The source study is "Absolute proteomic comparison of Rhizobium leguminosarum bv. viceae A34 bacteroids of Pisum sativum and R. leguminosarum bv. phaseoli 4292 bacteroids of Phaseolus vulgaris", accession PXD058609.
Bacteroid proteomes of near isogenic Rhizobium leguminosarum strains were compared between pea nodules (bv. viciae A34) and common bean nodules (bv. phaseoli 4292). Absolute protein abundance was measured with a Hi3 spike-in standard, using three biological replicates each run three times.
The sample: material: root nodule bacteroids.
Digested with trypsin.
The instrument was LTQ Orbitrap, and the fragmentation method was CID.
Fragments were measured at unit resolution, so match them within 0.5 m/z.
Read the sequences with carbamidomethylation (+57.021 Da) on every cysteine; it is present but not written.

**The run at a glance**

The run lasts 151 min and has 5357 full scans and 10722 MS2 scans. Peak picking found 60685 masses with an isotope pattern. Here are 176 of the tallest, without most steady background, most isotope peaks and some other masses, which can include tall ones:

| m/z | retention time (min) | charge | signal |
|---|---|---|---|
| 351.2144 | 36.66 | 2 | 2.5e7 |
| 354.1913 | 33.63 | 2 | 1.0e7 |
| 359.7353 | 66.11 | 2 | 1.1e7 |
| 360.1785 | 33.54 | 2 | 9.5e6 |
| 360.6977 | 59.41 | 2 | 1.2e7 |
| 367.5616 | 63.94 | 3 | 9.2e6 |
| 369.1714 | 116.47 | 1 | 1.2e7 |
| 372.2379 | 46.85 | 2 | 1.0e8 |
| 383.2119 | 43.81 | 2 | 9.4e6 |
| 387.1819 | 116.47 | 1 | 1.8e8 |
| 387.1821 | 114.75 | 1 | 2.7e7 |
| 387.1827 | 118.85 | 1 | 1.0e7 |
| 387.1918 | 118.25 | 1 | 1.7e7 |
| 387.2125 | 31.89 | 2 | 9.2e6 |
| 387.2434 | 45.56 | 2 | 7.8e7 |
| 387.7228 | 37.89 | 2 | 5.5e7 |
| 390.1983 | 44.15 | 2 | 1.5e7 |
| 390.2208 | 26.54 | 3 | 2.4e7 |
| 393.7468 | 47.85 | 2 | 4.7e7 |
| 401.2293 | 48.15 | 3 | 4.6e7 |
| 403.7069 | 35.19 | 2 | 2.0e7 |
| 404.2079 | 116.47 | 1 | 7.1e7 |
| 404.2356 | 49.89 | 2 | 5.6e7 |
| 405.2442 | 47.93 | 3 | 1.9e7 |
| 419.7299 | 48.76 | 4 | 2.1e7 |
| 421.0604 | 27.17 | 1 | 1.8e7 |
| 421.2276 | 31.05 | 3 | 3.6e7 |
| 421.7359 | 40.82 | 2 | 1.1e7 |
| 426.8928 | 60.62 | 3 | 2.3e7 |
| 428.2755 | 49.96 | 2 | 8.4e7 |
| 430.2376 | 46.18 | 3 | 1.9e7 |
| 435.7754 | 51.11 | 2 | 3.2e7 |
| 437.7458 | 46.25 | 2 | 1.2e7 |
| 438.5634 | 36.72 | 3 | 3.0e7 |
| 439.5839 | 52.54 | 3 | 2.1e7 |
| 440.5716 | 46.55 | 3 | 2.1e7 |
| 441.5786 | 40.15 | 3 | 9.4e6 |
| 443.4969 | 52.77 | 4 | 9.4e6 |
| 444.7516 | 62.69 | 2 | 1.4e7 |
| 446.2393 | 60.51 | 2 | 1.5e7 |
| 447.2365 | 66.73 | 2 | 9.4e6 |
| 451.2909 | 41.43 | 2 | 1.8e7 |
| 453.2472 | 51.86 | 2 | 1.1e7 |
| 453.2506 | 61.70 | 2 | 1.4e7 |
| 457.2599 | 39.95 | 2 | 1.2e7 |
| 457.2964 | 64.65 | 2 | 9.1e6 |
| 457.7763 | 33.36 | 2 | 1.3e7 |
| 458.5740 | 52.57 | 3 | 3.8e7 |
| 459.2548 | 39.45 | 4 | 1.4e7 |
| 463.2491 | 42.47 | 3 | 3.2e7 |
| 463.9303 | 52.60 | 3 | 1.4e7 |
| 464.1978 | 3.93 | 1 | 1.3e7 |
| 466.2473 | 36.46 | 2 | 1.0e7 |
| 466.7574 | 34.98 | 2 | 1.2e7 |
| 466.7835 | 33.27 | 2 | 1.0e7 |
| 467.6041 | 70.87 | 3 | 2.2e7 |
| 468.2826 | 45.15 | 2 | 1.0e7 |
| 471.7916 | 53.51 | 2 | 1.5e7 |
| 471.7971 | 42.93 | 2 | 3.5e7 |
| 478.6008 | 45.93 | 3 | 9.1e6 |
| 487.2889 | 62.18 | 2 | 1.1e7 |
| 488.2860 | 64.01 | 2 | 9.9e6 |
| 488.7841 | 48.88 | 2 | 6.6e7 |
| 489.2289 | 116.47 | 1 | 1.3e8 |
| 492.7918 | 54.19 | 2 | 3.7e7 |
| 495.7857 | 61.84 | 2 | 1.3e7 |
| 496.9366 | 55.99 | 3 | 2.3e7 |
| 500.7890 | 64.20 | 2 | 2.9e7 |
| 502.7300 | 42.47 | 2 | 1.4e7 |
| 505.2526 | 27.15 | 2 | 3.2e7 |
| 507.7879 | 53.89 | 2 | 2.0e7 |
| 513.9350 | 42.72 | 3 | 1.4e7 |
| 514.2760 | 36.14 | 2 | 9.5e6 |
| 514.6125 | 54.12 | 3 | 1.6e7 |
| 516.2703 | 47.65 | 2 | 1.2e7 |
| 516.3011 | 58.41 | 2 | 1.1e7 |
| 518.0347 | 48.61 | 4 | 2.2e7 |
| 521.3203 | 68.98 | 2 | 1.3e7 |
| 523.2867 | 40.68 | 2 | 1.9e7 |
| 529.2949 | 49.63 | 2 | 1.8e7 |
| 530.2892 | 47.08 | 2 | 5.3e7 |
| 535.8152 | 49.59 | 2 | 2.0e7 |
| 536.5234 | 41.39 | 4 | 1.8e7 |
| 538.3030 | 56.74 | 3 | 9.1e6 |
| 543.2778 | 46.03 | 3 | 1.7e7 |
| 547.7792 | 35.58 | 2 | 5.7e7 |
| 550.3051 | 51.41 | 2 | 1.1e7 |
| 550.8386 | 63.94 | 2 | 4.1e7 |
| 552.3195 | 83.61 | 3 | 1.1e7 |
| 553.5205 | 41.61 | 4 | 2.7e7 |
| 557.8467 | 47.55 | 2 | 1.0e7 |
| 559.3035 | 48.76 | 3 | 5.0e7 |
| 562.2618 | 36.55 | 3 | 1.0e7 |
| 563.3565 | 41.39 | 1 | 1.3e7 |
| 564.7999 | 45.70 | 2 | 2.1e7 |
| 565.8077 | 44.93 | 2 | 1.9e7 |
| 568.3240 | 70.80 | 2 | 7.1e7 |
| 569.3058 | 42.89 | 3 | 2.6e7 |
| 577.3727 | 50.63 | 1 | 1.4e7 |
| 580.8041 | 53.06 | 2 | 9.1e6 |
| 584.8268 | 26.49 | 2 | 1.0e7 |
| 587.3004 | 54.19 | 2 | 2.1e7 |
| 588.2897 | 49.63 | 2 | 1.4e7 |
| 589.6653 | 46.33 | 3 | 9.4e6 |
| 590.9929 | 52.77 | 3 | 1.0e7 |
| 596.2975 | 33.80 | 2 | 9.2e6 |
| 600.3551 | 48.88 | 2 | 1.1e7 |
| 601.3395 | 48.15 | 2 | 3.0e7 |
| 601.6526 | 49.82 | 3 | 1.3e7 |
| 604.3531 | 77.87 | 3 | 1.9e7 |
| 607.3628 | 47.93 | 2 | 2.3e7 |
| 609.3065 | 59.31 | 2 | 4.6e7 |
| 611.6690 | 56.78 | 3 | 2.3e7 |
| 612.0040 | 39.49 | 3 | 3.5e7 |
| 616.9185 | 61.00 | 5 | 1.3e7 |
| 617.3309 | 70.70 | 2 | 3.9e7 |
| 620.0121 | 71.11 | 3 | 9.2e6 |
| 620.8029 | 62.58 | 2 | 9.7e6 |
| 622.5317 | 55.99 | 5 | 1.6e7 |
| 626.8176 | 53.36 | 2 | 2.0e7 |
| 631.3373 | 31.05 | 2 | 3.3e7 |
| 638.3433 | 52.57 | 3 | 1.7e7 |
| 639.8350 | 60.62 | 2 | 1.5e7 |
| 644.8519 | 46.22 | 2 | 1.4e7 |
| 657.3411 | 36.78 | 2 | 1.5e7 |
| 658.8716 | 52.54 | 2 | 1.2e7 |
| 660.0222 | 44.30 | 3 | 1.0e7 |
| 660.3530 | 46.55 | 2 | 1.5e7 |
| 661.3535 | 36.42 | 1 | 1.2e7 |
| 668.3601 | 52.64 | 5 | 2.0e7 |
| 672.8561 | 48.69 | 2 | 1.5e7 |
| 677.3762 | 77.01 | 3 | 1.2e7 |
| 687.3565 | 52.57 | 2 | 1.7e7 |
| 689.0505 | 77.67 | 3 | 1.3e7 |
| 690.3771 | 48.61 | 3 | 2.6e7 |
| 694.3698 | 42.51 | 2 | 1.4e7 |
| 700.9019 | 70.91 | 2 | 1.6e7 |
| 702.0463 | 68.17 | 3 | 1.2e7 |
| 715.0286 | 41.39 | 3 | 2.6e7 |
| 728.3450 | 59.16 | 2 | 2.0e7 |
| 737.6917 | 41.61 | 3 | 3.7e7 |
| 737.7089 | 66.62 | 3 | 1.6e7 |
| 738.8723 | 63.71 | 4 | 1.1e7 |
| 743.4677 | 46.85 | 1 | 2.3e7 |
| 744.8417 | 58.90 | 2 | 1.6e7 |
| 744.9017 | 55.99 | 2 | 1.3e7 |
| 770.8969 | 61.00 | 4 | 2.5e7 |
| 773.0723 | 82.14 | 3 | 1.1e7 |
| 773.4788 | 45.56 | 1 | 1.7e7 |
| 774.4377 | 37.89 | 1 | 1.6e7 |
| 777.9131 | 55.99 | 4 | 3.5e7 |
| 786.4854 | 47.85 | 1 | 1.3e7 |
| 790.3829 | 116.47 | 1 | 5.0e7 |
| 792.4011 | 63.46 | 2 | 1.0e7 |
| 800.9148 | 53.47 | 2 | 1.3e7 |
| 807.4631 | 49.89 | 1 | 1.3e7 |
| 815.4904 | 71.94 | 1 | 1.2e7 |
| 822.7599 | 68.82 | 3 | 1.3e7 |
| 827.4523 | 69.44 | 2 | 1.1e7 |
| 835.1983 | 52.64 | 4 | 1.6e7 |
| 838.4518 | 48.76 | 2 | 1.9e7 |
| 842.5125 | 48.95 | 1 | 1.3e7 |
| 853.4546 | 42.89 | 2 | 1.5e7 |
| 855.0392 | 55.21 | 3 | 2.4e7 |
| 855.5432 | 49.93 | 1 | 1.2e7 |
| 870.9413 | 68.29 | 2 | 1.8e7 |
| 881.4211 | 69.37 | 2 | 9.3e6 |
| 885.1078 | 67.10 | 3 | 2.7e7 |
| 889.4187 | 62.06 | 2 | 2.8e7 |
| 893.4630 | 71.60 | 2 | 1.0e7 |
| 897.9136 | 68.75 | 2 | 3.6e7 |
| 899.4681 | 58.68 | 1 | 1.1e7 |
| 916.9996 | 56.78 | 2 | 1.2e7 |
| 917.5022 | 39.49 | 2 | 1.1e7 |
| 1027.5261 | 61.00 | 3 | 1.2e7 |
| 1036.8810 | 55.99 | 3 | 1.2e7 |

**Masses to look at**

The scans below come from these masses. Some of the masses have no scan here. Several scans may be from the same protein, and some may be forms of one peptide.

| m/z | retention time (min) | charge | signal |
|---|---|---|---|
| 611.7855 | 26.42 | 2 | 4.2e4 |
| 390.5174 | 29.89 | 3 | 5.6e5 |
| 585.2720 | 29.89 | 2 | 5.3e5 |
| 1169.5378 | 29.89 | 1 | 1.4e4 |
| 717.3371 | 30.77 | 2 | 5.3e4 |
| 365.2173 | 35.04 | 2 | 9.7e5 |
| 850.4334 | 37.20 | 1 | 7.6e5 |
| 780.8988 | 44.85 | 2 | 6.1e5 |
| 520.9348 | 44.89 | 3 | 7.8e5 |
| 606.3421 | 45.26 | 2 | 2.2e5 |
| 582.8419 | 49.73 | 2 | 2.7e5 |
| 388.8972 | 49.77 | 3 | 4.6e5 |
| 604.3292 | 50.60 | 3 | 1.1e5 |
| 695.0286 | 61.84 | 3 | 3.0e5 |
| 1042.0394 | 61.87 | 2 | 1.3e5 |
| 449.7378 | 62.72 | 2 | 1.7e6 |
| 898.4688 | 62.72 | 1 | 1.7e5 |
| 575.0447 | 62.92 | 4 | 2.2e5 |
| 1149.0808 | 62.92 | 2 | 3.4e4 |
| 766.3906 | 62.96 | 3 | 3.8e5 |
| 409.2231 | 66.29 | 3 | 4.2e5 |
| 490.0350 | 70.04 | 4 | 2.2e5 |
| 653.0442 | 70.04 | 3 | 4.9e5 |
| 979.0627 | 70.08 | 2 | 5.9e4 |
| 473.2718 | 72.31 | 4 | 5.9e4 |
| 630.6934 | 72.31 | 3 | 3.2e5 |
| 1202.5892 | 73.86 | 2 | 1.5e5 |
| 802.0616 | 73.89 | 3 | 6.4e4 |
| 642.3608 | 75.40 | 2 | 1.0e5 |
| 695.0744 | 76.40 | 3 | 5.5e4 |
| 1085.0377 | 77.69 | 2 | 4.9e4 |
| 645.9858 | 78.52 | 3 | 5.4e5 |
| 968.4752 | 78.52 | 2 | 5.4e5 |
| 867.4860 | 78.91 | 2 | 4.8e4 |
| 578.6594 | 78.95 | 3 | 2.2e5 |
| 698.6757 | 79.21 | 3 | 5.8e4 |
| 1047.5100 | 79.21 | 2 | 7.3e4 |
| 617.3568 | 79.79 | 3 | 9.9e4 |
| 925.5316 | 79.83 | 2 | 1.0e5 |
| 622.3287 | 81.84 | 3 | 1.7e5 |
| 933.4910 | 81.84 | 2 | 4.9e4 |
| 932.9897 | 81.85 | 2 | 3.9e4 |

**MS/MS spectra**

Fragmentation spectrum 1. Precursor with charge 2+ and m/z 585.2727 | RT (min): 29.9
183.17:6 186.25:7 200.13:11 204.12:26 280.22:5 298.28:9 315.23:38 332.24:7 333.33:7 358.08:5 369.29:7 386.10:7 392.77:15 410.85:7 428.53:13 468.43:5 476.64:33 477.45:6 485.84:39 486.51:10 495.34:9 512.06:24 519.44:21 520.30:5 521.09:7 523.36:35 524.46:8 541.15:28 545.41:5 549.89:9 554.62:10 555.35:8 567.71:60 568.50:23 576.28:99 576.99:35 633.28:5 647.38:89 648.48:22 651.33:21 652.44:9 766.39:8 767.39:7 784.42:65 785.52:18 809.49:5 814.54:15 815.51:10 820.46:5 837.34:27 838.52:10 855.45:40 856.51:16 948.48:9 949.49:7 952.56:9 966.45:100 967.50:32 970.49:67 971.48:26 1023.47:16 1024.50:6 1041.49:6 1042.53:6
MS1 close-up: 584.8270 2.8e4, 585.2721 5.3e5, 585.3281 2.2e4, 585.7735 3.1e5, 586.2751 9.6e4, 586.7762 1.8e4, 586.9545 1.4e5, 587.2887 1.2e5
Rank 1: AQDAHGAWEGK
ID confidence: 0.99
Other possibilities: nothing close
Protein: Putative nitrogen fixation protein (GGE66_006836, A0A7W9ZZQ3)
Peak identities: 204.12 [y2]; 333.33 [y3]; 519.44 [y4]; 647.38 [y6]; 784.42 [y7]; 392.77 [y7++]; 855.45 [y8]; 428.53 [y8++]; 970.49 [y9]; 485.84 [y9++]; 549.89 [y10++]; 200.13 [b2]; 315.23 [b3]; 386.10 [b4]; 523.36 [b5]; 651.33 [b7]; 837.34 [b8]; 966.45 [b9]; 1023.47 [b10]; 186.25 [y2-H2O]; 766.39 [y7-H2O]; 952.56 [y9-H2O]; 183.17 [b2-NH3]; 298.28 [b3-NH3]; 369.29 [b4-NH3]; 633.28 [b7-H2O]; 820.46 [b8-NH3]; 948.48 [b9-H2O]; 809.49 [a8]; 576.28 [precursor-H2O++]; 520.30 [y4 isotope]; 524.46 [b5 isotope]; 648.48 [y6 isotope]; 652.44 [b7 isotope]; 785.52 [y7 isotope]; 838.52 [b8 isotope]; 856.51 [y8 isotope]; 967.50 [b9 isotope]; 971.48 [y9 isotope]; 1024.50 [b10 isotope]

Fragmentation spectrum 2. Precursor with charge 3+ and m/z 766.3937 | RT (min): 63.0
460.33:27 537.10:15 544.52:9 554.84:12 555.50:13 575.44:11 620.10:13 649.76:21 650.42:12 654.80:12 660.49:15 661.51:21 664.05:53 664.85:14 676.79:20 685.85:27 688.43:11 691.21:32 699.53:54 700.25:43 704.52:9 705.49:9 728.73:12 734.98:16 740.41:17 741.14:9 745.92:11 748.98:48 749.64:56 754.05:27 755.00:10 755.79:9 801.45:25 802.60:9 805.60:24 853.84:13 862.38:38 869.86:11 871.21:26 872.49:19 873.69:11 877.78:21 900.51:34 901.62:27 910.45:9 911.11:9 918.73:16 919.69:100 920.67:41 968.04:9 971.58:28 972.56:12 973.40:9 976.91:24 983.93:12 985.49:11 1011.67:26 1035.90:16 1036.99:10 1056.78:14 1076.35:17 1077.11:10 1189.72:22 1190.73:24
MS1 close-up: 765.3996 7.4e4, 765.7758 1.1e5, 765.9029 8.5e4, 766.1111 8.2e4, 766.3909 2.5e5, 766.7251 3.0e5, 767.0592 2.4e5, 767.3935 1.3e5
Rank 1: ANFEEGRNVGDHAVLLDIAEK
ID confidence: 0.99
Other possibilities: nothing close
Protein: Disulfide bond formation protein DsbA (A4U53_05785, A0A179BES3)
Peak identities: 460.33 [y4]; 688.43 [y6]; 801.45 [y7]; 900.51 [y8]; 971.58 [y9]; 554.84 [y10++]; 918.73 [y17++]; 1056.78 [y19++]; 664.05 [b12++]; 699.53 [b13++]; 748.98 [b14++]; 805.60 [b15++]; 862.38 [b16++]; 919.69 [b17++]; 1011.67 [b19++]; 802.60 [y7 isotope]; 972.56 [y9 isotope]

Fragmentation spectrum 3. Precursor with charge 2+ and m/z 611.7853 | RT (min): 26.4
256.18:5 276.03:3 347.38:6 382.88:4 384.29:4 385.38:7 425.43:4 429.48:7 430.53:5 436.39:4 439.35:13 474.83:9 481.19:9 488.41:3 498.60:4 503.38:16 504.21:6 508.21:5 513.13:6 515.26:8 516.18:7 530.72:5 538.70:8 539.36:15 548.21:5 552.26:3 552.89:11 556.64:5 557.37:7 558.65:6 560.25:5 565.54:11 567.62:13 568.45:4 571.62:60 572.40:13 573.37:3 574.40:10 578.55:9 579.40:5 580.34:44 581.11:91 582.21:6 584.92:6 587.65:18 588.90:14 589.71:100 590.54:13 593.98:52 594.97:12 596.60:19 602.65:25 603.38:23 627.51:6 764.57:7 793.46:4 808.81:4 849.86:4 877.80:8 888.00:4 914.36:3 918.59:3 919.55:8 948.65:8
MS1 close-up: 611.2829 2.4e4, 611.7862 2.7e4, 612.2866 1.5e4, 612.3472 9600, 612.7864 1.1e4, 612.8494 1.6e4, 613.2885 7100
Rank 1: none found

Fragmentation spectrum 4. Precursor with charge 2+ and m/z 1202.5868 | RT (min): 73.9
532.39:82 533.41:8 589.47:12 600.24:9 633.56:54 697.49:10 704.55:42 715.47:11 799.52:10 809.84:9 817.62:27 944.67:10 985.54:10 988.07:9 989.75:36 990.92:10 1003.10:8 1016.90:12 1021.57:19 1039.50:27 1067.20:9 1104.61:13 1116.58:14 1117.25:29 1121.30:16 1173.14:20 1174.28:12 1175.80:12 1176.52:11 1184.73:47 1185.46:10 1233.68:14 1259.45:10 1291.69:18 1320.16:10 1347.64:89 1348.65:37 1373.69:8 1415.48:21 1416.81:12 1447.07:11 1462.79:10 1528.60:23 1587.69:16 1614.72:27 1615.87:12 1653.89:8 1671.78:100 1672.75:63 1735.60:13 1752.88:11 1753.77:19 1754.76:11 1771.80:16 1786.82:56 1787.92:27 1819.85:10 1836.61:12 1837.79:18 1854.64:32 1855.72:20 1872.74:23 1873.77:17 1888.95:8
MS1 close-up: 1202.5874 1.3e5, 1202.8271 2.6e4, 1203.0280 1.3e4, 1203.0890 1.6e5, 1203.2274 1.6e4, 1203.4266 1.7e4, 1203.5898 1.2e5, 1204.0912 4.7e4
Rank 1: GTLTGSTN[+0.9840]GPAVNEDGDLATPFLR
ID confidence: 0.95
Other possibilities: nothing close
Protein: Putative nitrogen fixation protein (GGE66_006836, A0A7W9ZZQ3)
Peak identities: 532.39 [y4]; 633.56 [y5]; 704.55 [y6]; 817.62 [y7]; 989.75 [y9]; 1104.61 [y10]; 1233.68 [y11]; 1347.64 [y12]; 1614.72 [y15]; 1671.78 [y16]; 1786.82 [y17]; 944.67 [y18++]; 988.07 [y19++]; 1067.20 [y21++]; 1415.48 [b15]; 1587.69 [b17]; 1771.80 [b19]; 1872.74 [b20]; 1653.89 [y16-H2O]; 600.24 [b7-H2O]; 1039.50 [b12-H2O]; 1753.77 [b19-H2O]; 533.41 [y4 isotope]; 990.92 [y9 isotope]; 1348.65 [y12 isotope]; 1615.87 [y15 isotope]; 1672.75 [y16 isotope]; 1787.92 [y17 isotope]; 1873.77 [b20 isotope]

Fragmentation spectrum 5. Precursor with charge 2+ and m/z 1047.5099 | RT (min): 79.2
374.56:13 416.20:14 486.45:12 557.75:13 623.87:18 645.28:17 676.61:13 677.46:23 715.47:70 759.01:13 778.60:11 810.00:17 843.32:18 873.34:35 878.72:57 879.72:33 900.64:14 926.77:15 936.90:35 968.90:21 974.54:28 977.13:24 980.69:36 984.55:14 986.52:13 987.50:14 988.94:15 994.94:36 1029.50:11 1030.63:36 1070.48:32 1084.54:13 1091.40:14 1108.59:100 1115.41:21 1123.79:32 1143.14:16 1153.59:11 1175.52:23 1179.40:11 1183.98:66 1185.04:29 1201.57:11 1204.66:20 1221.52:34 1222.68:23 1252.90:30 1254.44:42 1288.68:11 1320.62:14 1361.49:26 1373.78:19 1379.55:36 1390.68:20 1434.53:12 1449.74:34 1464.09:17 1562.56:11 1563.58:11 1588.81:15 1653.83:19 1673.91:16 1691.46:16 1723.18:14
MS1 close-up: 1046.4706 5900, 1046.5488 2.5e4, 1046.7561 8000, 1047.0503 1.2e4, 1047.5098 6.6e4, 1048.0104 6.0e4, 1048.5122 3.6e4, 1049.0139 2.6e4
Rank 1: MVDDAIEVIETYPDVARAS
ID confidence: 0.99
Other possibilities: nothing close
Protein: Putative nitrogen fixation protein (GGE66_006836, A0A7W9ZZQ3)
Peak identities: 715.47 [y7]; 1108.59 [y10]; 1221.52 [y11]; 1320.62 [y12]; 1449.74 [y13]; 1562.56 [y14]; 645.28 [b6]; 873.34 [b8]; 986.52 [b9]; 1115.41 [b10]; 1379.55 [b12]; 994.94 [b18++]; 1091.40 [y10-NH3]; 1361.49 [b12-H2O]; 1222.68 [y11 isotope]; 1563.58 [y14 isotope]

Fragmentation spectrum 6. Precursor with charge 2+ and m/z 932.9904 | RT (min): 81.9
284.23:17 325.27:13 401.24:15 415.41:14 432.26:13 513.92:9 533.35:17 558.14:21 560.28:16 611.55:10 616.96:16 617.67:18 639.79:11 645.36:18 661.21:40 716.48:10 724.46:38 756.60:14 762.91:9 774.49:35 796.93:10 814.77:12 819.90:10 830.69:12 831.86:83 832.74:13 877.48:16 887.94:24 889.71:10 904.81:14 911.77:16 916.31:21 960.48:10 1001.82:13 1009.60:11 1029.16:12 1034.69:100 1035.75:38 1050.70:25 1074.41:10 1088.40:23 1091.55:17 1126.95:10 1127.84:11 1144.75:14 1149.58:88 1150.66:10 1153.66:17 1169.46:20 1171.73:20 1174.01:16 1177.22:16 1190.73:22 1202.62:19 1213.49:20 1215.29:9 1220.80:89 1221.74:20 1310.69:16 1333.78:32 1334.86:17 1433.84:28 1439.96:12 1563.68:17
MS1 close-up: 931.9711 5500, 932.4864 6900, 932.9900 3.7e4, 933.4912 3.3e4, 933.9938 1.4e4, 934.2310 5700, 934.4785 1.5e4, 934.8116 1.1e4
Rank 1: SDTDLLADFILTKEQR
ID confidence: 0.99
Other possibilities: nothing close
Protein: a variant or close relative of Putative nitrogen fixation protein (GGE66_006836, A0A7W9ZZQ3)
Peak identities: 432.26 [y3]; 560.28 [y4]; 661.21 [y5]; 774.49 [y6]; 1034.69 [y8]; 1149.58 [y9]; 1220.80 [y10]; 1333.78 [y11]; 831.86 [y14++]; 889.71 [y15++]; 645.36 [b6]; 716.48 [b7]; 1091.55 [b10]; 1433.84 [b13]; 756.60 [y6-H2O]; 1202.62 [y10-H2O]; 401.24 [b4-H2O]; 960.48 [b9-H2O]; 1035.75 [y8 isotope]; 1150.66 [y9 isotope]; 1221.74 [y10 isotope]; 1334.86 [y11 isotope]

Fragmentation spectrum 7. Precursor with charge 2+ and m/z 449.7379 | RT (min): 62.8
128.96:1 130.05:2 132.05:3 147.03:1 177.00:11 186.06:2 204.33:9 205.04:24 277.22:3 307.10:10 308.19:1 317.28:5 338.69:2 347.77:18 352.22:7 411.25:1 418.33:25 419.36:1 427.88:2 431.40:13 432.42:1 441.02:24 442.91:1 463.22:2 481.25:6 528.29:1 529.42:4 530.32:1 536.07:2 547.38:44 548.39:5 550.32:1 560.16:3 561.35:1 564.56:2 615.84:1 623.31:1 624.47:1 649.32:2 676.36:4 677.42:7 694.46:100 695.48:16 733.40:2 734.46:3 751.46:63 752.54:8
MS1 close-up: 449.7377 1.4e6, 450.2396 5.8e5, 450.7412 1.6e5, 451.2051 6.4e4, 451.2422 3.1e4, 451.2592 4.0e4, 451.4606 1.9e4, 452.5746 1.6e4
Rank 1: FGFETLGK
ID confidence: 0.99
Other possibilities: nothing close
Protein: Putative nitrogen fixation protein (GGE66_006836, A0A7W9ZZQ3)
Peak identities: 204.33 [y2]; 317.28 [y3]; 418.33 [y4]; 547.38 [y5]; 694.46 [y6]; 347.77 [y6++]; 751.46 [y7]; 205.04 [b2]; 352.22 [b3]; 481.25 [b4]; 529.42 [y5-H2O]; 676.36 [y6-H2O]; 733.40 [y7-H2O]; 441.02 [precursor-H2O++]; 419.36 [y4 isotope]; 548.39 [y5 isotope]

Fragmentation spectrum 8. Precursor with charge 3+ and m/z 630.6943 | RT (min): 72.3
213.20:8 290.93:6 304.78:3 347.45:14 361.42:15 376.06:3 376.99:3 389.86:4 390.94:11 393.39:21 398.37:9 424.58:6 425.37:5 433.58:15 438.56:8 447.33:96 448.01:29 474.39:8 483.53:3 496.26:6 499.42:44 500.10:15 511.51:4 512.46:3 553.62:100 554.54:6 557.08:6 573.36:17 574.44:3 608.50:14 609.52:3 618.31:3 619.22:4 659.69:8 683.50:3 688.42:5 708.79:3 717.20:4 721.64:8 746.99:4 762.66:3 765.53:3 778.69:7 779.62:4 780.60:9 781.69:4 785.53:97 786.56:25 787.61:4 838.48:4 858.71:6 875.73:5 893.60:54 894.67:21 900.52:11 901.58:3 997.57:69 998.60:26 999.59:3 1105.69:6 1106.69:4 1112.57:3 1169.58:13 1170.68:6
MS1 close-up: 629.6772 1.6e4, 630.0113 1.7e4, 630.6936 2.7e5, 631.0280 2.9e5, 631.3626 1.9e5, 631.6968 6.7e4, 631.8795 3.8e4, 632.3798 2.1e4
Rank 1: RKIPIIGDPDPDVLWR
ID confidence: 0.99
Other possibilities: nothing close
Protein: Putative nitrogen fixation protein (GGE66_006836, A0A7W9ZZQ3)
Peak identities: 474.39 [y3]; 573.36 [y4]; 688.42 [y5]; 785.53 [y6]; 393.39 [y6++]; 900.52 [y7]; 997.57 [y8]; 499.42 [y8++]; 1112.57 [y9]; 557.08 [y9++]; 1169.58 [y10]; 746.99 [y13++]; 398.37 [b3]; 608.50 [b5]; 304.78 [b5++]; 721.64 [b6]; 778.69 [b7]; 389.86 [b7++]; 893.60 [b8]; 447.33 [b8++]; 1105.69 [b10]; 553.62 [b10++]; 765.53 [b14++]; 361.42 [b6++ or y2]; 574.44 [y4 isotope]; 609.52 [b5 isotope]; 779.62 [b7 isotope]; 786.56 [y6 isotope]; 894.67 [b8 isotope]; 901.58 [y7 isotope]; 998.60 [y8 isotope]; 1106.69 [b10 isotope]; 1170.68 [y10 isotope]

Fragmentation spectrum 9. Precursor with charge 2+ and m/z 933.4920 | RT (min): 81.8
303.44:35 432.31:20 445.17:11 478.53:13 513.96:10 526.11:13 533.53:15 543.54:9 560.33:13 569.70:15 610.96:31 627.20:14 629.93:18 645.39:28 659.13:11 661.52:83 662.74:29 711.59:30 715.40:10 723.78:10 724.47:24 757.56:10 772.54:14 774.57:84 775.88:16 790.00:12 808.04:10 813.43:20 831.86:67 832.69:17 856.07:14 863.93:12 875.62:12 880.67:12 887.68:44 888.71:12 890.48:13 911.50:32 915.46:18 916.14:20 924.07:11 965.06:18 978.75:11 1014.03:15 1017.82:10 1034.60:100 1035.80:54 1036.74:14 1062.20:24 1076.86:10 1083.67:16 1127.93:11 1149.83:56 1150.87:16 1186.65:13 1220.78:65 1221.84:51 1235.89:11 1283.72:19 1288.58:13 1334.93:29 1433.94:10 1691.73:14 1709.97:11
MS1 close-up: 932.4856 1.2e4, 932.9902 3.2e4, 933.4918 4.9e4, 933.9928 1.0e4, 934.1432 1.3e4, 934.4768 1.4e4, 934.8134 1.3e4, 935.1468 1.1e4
Rank 1: SDTDLLADFILTKEQR with an M+1 precursor
ID confidence: 0.99
Other possibilities: nothing close
Protein: a variant or close relative of Putative nitrogen fixation protein (GGE66_006836, A0A7W9ZZQ3)
Peak identities: 303.44 [y2]; 432.31 [y3]; 560.33 [y4]; 661.52 [y5]; 774.57 [y6]; 887.68 [y7]; 1034.60 [y8]; 1149.83 [y9]; 1220.78 [y10]; 610.96 [y10++]; 831.86 [y14++]; 645.39 [b6]; 1433.94 [b13]; 757.56 [y6-NH3]; 813.43 [b8-H2O]; 1186.65 [b11-H2O]; 924.07 [precursor-H2O++]; 888.71 [y7 isotope]; 1035.80 [y8 isotope]; 1150.87 [y9 isotope]; 1221.84 [y10 isotope]

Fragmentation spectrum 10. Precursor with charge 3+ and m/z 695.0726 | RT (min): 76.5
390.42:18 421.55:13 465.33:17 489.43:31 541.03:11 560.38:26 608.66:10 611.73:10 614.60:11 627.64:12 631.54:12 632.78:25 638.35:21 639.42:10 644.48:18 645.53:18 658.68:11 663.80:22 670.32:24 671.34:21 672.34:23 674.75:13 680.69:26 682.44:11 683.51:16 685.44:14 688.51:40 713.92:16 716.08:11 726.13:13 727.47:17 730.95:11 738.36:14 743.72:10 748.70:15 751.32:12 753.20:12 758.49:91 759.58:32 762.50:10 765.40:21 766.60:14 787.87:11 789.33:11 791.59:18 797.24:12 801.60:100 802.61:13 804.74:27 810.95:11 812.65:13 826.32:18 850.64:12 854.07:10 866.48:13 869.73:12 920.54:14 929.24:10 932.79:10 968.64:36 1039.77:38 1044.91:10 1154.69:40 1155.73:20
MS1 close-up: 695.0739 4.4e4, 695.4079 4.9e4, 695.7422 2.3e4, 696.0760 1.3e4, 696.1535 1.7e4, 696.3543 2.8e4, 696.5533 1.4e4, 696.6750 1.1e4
Rank 1: FREVILPLADKLGAAVGASR
ID confidence: 0.99
Other possibilities: nothing close
Protein: Electron transfer flavoprotein subunit alpha (EHI47_13165, A0A444I207)
Peak identities: 390.42 [y4]; 489.43 [y5]; 560.38 [y6]; 631.54 [y7]; 688.51 [y8]; 801.60 [y9]; 465.33 [y10++]; 663.80 [y14++]; 826.32 [y17++]; 645.53 [b5]; 758.49 [b6]; 1039.77 [b9]; 1154.69 [b10]; 762.50 [b14++]; 968.64 [b8 or y19++]; 759.58 [b6 isotope]; 802.61 [y9 isotope]; 1155.73 [b10 isotope]

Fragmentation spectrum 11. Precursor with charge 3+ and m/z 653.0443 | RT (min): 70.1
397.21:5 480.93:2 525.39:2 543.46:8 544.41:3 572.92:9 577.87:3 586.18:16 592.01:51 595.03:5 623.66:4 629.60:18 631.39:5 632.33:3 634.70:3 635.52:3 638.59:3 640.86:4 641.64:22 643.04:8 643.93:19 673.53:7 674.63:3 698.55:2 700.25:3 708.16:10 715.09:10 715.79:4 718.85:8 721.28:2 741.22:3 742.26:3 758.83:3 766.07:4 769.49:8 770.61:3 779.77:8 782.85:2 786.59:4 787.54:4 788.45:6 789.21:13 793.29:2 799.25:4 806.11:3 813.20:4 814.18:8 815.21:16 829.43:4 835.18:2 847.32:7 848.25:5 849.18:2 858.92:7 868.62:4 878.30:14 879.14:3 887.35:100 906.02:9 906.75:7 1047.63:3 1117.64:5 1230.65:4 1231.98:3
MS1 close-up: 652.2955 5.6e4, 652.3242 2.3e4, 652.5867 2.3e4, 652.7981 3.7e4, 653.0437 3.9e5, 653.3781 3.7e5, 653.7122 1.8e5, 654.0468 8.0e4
Rank 1: ALGSAEKFREVILPLADK
ID confidence: 0.99
Other possibilities: nothing close
Protein: Electron transfer flavoprotein subunit alpha (EHI47_13165, A0A444I207)
Peak identities: 543.46 [y5]; 769.49 [y7]; 868.62 [y8]; 715.09 [y12++]; 779.77 [y13++]; 815.21 [y14++]; 572.92 [y15+++]; 887.35 [y16++]; 592.01 [y16+++]; 629.60 [y17+++]; 480.93 [b9++]; 595.03 [b11++]; 708.16 [b13++]; 813.20 [b15++]; 906.02 [b17++]; 525.39 [y5-H2O]; 878.30 [y16-H2O++ or y16-NH3++]; 544.41 [y5 isotope]; 770.61 [y7 isotope]

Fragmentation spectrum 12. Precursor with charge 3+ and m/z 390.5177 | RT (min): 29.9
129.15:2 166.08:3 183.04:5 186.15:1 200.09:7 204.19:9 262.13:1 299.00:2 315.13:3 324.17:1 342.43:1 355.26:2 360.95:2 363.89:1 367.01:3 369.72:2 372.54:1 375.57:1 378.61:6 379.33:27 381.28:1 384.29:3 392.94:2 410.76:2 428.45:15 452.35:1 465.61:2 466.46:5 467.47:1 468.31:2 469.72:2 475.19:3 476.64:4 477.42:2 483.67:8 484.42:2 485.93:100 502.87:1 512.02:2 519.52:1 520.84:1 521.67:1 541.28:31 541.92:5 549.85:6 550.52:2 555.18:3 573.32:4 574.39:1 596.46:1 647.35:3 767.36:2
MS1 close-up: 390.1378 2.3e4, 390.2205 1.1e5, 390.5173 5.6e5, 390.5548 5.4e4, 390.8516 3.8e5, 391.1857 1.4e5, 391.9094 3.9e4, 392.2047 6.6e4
Same neutral mass as scan 1, in a different charge state and at about the same time. Recurring here: that scan's b2, y2, y6, y7++, y8++, y9++ and y10++.
Rank 1: AQDAHGAWEGK
ID confidence: 0.99
Other possibilities: nothing close
Protein: Putative nitrogen fixation protein (GGE66_006836, A0A7W9ZZQ3)
Peak identities: 204.19 [y2]; 647.35 [y6]; 392.94 [y7++]; 428.45 [y8++]; 485.93 [y9++]; 549.85 [y10++]; 200.09 [b2]; 483.67 [b9++]; 573.32 [y5-NH3]; 767.36 [y7-NH3]; 183.04 [b2-NH3]; 574.39 [y5-NH3 isotope]

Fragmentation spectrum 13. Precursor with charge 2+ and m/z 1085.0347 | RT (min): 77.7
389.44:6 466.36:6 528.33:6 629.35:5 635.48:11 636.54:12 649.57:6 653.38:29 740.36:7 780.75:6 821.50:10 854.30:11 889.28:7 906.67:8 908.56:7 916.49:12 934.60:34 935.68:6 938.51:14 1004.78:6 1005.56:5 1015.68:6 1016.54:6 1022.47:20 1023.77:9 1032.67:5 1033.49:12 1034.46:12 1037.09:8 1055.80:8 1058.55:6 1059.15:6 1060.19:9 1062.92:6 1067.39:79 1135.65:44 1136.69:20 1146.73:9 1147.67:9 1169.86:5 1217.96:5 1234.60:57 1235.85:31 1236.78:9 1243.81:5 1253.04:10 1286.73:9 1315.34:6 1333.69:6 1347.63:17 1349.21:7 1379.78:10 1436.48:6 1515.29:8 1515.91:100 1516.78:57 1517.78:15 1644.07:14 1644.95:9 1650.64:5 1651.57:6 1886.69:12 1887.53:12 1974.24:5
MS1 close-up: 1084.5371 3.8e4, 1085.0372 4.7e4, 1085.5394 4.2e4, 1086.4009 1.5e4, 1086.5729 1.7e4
Rank 1: GHSGGEQPAIVLNQMMEITR with an M+1 precursor
ID confidence: 0.90
Other possibilities: nothing close
Peak identities: 389.44 [y3]; 649.57 [y5]; 908.56 [y7]; 1022.47 [y8]; 1135.65 [y9]; 1234.60 [y10]; 1347.63 [y11]; 1515.91 [y13]; 1644.07 [y14]; 1974.24 [y18]; 653.38 [b7]; 821.50 [b9]; 934.60 [b10]; 1033.49 [b11]; 1146.73 [b12]; 1650.64 [b16]; 635.48 [b7-H2O]; 636.54 [b7-NH3]; 916.49 [b10-H2O]; 1015.68 [b11-H2O]; 1016.54 [b11-NH3]; 1243.81 [b13-NH3]; 906.67 [y16-H2O++ or a10]; 935.68 [b10 isotope]; 1136.69 [y9 isotope]; 1516.78 [y13 isotope]; 1644.95 [y14 isotope]; 1651.57 [b16 isotope]

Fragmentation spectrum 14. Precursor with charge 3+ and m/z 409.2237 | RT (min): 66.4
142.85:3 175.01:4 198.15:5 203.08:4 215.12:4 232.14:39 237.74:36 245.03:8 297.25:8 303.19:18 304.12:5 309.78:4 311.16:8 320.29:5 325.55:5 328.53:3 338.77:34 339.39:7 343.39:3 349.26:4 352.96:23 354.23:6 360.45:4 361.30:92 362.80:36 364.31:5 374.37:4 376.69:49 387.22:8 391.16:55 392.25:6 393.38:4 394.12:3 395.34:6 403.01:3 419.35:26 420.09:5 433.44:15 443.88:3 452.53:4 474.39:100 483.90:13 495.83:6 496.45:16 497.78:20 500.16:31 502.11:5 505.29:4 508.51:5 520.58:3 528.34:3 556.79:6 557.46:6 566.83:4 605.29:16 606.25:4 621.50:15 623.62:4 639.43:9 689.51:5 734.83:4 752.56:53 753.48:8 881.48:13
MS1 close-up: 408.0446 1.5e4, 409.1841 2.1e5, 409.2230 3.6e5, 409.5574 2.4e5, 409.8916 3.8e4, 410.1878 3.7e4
Rank 1: LIHWAMIEGR
ID confidence: 0.99
Other possibilities: nothing close
Protein: Disulfide bond formation protein DsbA (A4U53_05785, A0A179BES3)
Peak identities: 232.14 [y2]; 361.30 [y3]; 474.39 [y4]; 237.74 [y4++]; 605.29 [y5]; 303.19 [y5++]; 338.77 [y6++]; 500.16 [y8++]; 364.31 [b3]; 621.50 [b5]; 752.56 [b6]; 376.69 [b6++]; 433.44 [b7++]; 497.78 [b8++]; 606.25 [y5 isotope]; 753.48 [b6 isotope]

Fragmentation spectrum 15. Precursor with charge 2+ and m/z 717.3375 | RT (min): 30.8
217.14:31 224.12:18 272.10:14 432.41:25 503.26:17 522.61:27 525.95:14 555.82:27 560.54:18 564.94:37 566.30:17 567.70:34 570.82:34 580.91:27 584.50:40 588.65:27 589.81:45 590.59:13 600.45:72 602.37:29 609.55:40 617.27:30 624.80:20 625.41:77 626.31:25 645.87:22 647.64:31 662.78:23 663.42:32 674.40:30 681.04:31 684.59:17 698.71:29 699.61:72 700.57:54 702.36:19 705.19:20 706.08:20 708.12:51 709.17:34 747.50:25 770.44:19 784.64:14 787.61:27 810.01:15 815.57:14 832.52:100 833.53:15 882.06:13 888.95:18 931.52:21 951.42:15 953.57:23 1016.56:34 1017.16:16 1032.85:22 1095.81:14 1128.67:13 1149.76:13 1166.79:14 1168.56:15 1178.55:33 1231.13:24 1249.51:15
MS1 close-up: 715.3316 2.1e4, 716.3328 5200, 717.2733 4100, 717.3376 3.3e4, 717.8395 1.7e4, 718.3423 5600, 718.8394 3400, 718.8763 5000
Rank 1: DTANTVNATQDAGR
ID confidence: 0.90
Other possibilities: nothing close
Protein: Entericidin (B5P46_20350, A0A4Q1U197)
Peak identities: 832.52 [y8]; 931.52 [y9]; 609.55 [y12++]; 217.14 [b2]; 503.26 [b5]; 602.37 [b6]; 1016.56 [b10]; 770.44 [b8-NH3]; 708.12 [precursor-H2O++]; 833.53 [y8 isotope]

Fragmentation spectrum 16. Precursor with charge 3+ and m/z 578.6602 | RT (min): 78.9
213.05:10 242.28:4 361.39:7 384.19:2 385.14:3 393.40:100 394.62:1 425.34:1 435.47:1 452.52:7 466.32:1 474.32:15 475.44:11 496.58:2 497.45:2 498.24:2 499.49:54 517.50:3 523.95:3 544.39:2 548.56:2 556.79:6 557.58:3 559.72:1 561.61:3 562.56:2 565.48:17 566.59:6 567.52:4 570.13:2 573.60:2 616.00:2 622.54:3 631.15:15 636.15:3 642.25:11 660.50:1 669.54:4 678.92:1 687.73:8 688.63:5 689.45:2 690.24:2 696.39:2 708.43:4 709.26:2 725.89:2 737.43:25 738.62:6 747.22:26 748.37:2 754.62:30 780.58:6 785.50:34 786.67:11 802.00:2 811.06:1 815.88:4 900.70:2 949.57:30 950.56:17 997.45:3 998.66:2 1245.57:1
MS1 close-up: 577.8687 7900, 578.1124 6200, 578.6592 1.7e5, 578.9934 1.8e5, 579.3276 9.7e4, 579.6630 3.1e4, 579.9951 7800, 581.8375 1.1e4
Relative to scan 8, the neutral mass is about 156.10 Da lighter. The peaks in common include that scan's y4, y6, y6++, y7, y8, y8++, y9++ and y13++. Shifted by that mass: that scan's b3 to 242.28 (b2 here), b5 to 452.52 (b4 here), b6 to 565.48 (b5 here), b7 to 622.54 (b6 here), b8 to 737.43 (b7 here).
Rank 1: KIPIIGDPDPDVLWR
ID confidence: 0.99
Other possibilities: nothing close
Protein: Putative nitrogen fixation protein (GGE66_006836, A0A7W9ZZQ3)
Peak identities: 361.39 [y2]; 474.32 [y3]; 573.60 [y4]; 785.50 [y6]; 393.40 [y6++]; 900.70 [y7]; 997.45 [y8]; 499.49 [y8++]; 556.79 [y9++]; 642.25 [y11++]; 747.22 [y13++]; 242.28 [b2]; 452.52 [b4]; 565.48 [b5]; 622.54 [b6]; 737.43 [b7]; 949.57 [b9]; 523.95 [b10++]; 631.15 [b12++]; 687.73 [b13++]; 780.58 [b14++]; 566.59 [b5 isotope]; 738.62 [b7 isotope]; 786.67 [y6 isotope]; 950.56 [b9 isotope]

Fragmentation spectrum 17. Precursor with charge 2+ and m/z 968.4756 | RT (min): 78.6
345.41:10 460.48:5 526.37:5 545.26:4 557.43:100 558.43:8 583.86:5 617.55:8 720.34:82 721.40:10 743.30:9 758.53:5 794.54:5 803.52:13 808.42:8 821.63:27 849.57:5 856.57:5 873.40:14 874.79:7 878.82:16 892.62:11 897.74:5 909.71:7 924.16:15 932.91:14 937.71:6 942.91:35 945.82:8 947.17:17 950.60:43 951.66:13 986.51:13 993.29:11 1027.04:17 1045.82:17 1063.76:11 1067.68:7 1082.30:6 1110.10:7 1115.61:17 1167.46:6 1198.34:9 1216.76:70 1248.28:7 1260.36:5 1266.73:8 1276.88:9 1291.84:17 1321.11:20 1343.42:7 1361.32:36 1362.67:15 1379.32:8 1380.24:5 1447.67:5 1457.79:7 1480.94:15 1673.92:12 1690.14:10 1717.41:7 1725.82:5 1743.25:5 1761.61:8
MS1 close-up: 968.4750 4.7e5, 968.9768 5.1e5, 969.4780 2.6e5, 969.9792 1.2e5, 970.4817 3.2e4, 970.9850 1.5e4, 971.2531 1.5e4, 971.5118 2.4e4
Compared with scan 5, the neutral mass is about 158.07 Da lighter. Shared peaks include that scan's b8, b9 and b10. Moved by the same mass: that scan's y7 to 557.43 (y5 here), y10 to 950.60 (y8 here), y11 to 1063.76 (y9 here), y13 to 1291.84 (y11 here).
Rank 1: MVDDAIEVIETYPDVAR
ID confidence: 0.99
Other possibilities: nothing close
Protein: Putative nitrogen fixation protein (GGE66_006836, A0A7W9ZZQ3)
Peak identities: 345.41 [y3]; 460.48 [y4]; 557.43 [y5]; 720.34 [y6]; 821.63 [y7]; 950.60 [y8]; 1063.76 [y9]; 1291.84 [y11]; 873.40 [b8]; 986.51 [b9]; 1115.61 [b10]; 1216.76 [b11]; 803.52 [y7-H2O]; 1457.79 [y13-H2O]; 617.55 [a6]; 558.43 [y5 isotope]; 721.40 [y6 isotope]; 951.66 [y8 isotope]

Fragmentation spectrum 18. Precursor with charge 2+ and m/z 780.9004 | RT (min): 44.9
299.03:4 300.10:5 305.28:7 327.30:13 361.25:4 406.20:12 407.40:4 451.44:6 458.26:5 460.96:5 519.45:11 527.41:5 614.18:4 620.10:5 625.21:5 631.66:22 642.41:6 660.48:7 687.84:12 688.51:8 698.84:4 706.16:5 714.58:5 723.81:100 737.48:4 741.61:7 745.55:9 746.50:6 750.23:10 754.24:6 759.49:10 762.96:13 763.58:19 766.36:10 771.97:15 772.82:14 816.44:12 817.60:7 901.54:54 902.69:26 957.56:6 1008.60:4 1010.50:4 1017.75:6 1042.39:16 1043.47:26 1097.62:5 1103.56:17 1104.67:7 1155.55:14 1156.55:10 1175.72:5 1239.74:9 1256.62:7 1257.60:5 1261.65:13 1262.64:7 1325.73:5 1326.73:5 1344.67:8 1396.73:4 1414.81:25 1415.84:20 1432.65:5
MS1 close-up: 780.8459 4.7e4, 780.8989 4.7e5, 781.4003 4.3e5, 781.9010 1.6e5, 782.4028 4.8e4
Rank 1: DALSASDRPELTSAK
ID confidence: 0.99
Other possibilities: nothing close
Protein: Electron transfer flavoprotein subunit alpha (EHI47_13165, A0A444I207)
Peak identities: 305.28 [y3]; 406.20 [y4]; 519.45 [y5]; 745.55 [y7]; 901.54 [y8]; 451.44 [y8++]; 1103.56 [y10]; 1261.65 [y12]; 631.66 [y12++]; 687.84 [y13++]; 723.81 [y14++]; 300.10 [b3]; 458.26 [b5]; 816.44 [b8]; 1042.39 [b10]; 1155.55 [b11]; 1256.62 [b12]; 1414.81 [b14]; 527.41 [b6-H2O]; 642.41 [b7-H2O]; 1325.73 [b13-H2O]; 1396.73 [b14-H2O]; 771.97 [precursor-H2O++]; 407.40 [y4 isotope]; 817.60 [b8 isotope]; 902.69 [y8 isotope]; 1104.67 [y10 isotope]; 1156.55 [b11 isotope]; 1257.60 [b12 isotope]; 1262.64 [y12 isotope]; 1415.84 [b14 isotope]

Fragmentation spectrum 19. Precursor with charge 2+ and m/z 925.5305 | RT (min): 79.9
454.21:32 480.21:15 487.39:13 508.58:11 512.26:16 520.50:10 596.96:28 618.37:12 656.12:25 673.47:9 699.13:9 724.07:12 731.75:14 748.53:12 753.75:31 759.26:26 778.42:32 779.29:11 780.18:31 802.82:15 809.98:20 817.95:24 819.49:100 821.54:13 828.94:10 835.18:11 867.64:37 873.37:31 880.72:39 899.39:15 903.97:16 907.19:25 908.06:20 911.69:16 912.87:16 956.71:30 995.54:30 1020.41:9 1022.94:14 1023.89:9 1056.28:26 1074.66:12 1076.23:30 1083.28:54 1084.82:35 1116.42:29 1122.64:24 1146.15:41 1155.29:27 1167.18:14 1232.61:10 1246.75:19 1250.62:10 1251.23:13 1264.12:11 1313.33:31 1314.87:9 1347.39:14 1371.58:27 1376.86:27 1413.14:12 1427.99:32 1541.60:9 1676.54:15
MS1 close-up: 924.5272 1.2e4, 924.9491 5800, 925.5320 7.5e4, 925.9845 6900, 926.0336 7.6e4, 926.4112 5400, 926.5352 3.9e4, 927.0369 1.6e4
Rank 1: LVPLIQNAGAAALIAGDSR
ID confidence: 0.90
Other possibilities: nothing close
Protein: Thiamine monophosphate synthase/TENI family protein (DLJ82_2203, A0A2Z4YET0)
Peak identities: 618.37 [y6]; 873.37 [y9]; 1314.87 [y14]; 1427.99 [y15]; 819.49 [y17++]; 778.42 [b7]; 1232.61 [b13]; 821.54 [a8]; 779.29 [b7 isotope]

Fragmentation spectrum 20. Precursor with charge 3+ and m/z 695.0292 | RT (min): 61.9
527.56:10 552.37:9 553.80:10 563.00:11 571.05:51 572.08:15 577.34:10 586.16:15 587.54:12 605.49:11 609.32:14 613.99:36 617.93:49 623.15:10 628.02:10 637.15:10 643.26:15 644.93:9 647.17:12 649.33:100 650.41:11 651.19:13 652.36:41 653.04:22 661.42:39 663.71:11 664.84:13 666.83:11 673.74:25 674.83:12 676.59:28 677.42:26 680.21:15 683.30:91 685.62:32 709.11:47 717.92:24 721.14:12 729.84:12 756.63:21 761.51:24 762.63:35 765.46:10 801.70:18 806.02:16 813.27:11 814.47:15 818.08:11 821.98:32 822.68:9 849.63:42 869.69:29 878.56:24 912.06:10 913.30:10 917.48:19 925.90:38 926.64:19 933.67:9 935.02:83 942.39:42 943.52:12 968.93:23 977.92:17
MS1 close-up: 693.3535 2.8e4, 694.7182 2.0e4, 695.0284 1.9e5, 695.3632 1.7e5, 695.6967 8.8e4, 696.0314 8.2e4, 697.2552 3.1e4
Rank 1: TILLLADHDNQSLSDQTAK
ID confidence: 0.99
Other possibilities: nothing close
Protein: a variant or close relative of Electron transfer flavoprotein subunit alpha (EHI47_13165, A0A444I207)
Peak identities: 649.33 [y6]; 762.63 [y7]; 849.63 [y8]; 765.46 [y14++]; 821.98 [y15++]; 878.56 [y16++]; 935.02 [y17++]; 617.93 [b11++]; 661.42 [b12++]; 761.51 [b14++]; 933.67 [b17++]; 650.41 [y6 isotope]

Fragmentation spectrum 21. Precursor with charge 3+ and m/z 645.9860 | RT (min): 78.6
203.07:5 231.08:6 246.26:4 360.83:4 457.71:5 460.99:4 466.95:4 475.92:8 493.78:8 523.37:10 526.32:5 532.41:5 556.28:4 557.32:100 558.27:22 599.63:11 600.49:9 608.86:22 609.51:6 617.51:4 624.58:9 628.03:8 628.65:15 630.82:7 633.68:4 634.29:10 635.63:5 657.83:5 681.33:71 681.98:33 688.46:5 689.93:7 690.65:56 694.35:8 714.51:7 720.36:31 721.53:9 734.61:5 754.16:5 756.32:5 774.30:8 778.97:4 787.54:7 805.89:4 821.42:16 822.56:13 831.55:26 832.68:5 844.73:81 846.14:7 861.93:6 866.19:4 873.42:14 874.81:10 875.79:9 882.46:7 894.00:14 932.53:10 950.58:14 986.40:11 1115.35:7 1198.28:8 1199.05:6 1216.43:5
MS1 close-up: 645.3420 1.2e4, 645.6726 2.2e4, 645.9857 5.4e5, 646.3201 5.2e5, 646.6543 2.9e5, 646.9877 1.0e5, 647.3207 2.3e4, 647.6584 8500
Same neutral mass as scan 17, at another charge and at about the same time. The peaks in common include that scan's b8, b9, y5, y6, y7 and y8.
Rank 1: MVDDAIEVIETYPDVAR
ID confidence: 0.98
Other possibilities: nothing close
Protein: Putative nitrogen fixation protein (GGE66_006836, A0A7W9ZZQ3)
Peak identities: 246.26 [y2]; 557.32 [y5]; 720.36 [y6]; 360.83 [y6++]; 821.42 [y7]; 950.58 [y8]; 475.92 [y8++]; 231.08 [b2]; 774.30 [b7]; 873.42 [b8]; 986.40 [b9]; 493.78 [b9++]; 608.86 [b11++]; 690.65 [b12++]; 846.14 [b15++]; 523.37 [y9-H2O++]; 894.00 [y16-H2O++]; 756.32 [b7-H2O]; 681.33 [b12-H2O++]; 203.07 [a2]; 721.53 [y6 isotope]

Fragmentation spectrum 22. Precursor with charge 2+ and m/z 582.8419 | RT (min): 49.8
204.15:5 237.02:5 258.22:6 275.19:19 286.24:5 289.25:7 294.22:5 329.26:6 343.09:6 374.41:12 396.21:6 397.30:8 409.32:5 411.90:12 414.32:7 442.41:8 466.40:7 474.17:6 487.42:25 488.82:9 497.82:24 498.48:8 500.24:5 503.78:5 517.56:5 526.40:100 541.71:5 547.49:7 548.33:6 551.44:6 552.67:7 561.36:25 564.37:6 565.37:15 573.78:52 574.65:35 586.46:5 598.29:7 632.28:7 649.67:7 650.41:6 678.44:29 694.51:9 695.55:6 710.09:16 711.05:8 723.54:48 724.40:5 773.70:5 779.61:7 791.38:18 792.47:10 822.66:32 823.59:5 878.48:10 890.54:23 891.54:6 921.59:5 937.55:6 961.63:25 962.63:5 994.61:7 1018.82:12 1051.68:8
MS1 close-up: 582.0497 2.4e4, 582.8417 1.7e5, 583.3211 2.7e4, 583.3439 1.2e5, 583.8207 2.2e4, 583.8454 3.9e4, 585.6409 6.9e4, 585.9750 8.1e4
Rank 1: IGGDVHVLVAGK
ID confidence: 0.99
Other possibilities: nothing close
Protein: Electron transfer flavoprotein subunit alpha (EHI47_13165, A0A444I207)
Peak identities: 204.15 [y2]; 275.19 [y3]; 374.41 [y4]; 487.42 [y5]; 586.46 [y6]; 723.54 [y7]; 822.66 [y8]; 411.90 [y8++]; 937.55 [y9]; 994.61 [y10]; 497.82 [y10++]; 1051.68 [y11]; 526.40 [y11++]; 343.09 [b4]; 442.41 [b5]; 678.44 [b7]; 791.38 [b8]; 890.54 [b9]; 961.63 [b10]; 1018.82 [b11]; 258.22 [y3-NH3]; 488.82 [y10-H2O++]; 561.36 [b6-H2O]; 414.32 [a5]; 650.41 [a7]; 573.78 [precursor-H2O++]; 724.40 [y7 isotope]; 792.47 [b8 isotope]; 823.59 [y8 isotope]; 891.54 [b9 isotope]; 962.63 [b10 isotope]

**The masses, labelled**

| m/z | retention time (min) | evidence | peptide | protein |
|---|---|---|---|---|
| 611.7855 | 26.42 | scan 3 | not assigned | - |
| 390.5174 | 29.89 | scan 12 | AQDAHGAWEGK | Putative nitrogen fixation protein (A0A7W9ZZQ3) |
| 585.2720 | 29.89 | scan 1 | AQDAHGAWEGK | Putative nitrogen fixation protein (A0A7W9ZZQ3) |
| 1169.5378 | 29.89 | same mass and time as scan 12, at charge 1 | AQDAHGAWEGK | Putative nitrogen fixation protein (A0A7W9ZZQ3) |
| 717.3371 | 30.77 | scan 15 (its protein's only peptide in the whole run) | DTANTVNATQDAGR | Entericidin (A0A4Q1U197) (rests on one peptide) |
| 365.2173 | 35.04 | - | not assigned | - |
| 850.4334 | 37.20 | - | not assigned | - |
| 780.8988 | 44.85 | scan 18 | DALSASDRPELTSAK | Electron transfer flavoprotein subunit alpha (A0A444I207) |
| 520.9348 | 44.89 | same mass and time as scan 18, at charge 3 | DALSASDRPELTSAK | Electron transfer flavoprotein subunit alpha (A0A444I207) |
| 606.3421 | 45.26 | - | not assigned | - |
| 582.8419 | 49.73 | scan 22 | IGGDVHVLVAGK | Electron transfer flavoprotein subunit alpha (A0A444I207) |
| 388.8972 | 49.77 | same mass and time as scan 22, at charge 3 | IGGDVHVLVAGK | Electron transfer flavoprotein subunit alpha (A0A444I207) |
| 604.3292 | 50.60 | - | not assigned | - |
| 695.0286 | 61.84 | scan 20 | TILLLADHDNQSLSDQTAK | a variant or close relative of Electron transfer flavoprotein subunit alpha (A0A444I207) |
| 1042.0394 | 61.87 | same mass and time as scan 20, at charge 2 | TILLLADHDNQSLSDQTAK | a variant or close relative of Electron transfer flavoprotein subunit alpha (A0A444I207) |
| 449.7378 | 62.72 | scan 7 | FGFETLGK | Putative nitrogen fixation protein (A0A7W9ZZQ3) |
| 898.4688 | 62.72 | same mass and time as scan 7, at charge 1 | FGFETLGK | Putative nitrogen fixation protein (A0A7W9ZZQ3) |
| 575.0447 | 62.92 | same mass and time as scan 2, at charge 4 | ANFEEGRNVGDHAVLLDIAEK | Disulfide bond formation protein DsbA (A0A179BES3) |
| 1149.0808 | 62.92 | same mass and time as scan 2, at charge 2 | ANFEEGRNVGDHAVLLDIAEK | Disulfide bond formation protein DsbA (A0A179BES3) |
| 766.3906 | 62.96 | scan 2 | ANFEEGRNVGDHAVLLDIAEK | Disulfide bond formation protein DsbA (A0A179BES3) |
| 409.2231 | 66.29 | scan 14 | LIHWAMIEGR | Disulfide bond formation protein DsbA (A0A179BES3) |
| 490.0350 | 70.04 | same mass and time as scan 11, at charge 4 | ALGSAEKFREVILPLADK | Electron transfer flavoprotein subunit alpha (A0A444I207) |
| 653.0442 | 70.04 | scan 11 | ALGSAEKFREVILPLADK | Electron transfer flavoprotein subunit alpha (A0A444I207) |
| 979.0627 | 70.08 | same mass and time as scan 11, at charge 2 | ALGSAEKFREVILPLADK | Electron transfer flavoprotein subunit alpha (A0A444I207) |
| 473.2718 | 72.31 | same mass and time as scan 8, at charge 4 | RKIPIIGDPDPDVLWR | Putative nitrogen fixation protein (A0A7W9ZZQ3) |
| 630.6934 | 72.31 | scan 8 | RKIPIIGDPDPDVLWR | Putative nitrogen fixation protein (A0A7W9ZZQ3) |
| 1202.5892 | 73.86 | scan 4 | GTLTGSTN[+0.9840]GPAVNEDGDLATPFLR | Putative nitrogen fixation protein (A0A7W9ZZQ3) |
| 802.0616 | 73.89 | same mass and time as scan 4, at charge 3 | GTLTGSTN[+0.9840]GPAVNEDGDLATPFLR | Putative nitrogen fixation protein (A0A7W9ZZQ3) |
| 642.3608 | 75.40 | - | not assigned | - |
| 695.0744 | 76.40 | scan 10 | FREVILPLADKLGAAVGASR | Electron transfer flavoprotein subunit alpha (A0A444I207) |
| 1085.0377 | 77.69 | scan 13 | GHSGGEQPAIVLNQMMEITR with an M+1 precursor | - |
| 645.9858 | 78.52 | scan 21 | MVDDAIEVIETYPDVAR | Putative nitrogen fixation protein (A0A7W9ZZQ3) |
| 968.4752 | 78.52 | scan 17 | MVDDAIEVIETYPDVAR | Putative nitrogen fixation protein (A0A7W9ZZQ3) |
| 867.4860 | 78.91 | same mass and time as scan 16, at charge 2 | KIPIIGDPDPDVLWR | Putative nitrogen fixation protein (A0A7W9ZZQ3) |
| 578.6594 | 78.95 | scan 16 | KIPIIGDPDPDVLWR | Putative nitrogen fixation protein (A0A7W9ZZQ3) |
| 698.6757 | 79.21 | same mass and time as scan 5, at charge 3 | MVDDAIEVIETYPDVARAS | Putative nitrogen fixation protein (A0A7W9ZZQ3) |
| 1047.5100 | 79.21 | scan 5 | MVDDAIEVIETYPDVARAS | Putative nitrogen fixation protein (A0A7W9ZZQ3) |
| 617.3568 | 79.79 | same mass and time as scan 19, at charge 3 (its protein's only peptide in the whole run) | LVPLIQNAGAAALIAGDSR | Thiamine monophosphate synthase/TENI family protein (A0A2Z4YET0) (rests on one peptide) |
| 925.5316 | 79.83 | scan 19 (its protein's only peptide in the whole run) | LVPLIQNAGAAALIAGDSR | Thiamine monophosphate synthase/TENI family protein (A0A2Z4YET0) (rests on one peptide) |
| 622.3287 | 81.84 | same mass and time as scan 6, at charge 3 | SDTDLLADFILTKEQR | a variant or close relative of Putative nitrogen fixation protein (A0A7W9ZZQ3) |
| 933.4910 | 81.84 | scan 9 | SDTDLLADFILTKEQR with an M+1 precursor | a variant or close relative of Putative nitrogen fixation protein (A0A7W9ZZQ3) |
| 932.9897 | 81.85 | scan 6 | SDTDLLADFILTKEQR | a variant or close relative of Putative nitrogen fixation protein (A0A7W9ZZQ3) |

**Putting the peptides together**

- Scans 1, 4, 5, 6, 7, 8, 9, 12, 16, 17 and 21: 8 peptides of Putative nitrogen fixation protein (GGE66_006836, A0A7W9ZZQ3) or of its close relatives.
- Scans 2 and 14: 2 peptides of Disulfide bond formation protein DsbA (A4U53_05785, A0A179BES3). These scans cover residues 106-115 and 128-148 of its 223 residues.
- Scans 10, 11, 18, 20 and 22: 5 peptides of Electron transfer flavoprotein subunit alpha (EHI47_13165, A0A444I207) or of its close relatives.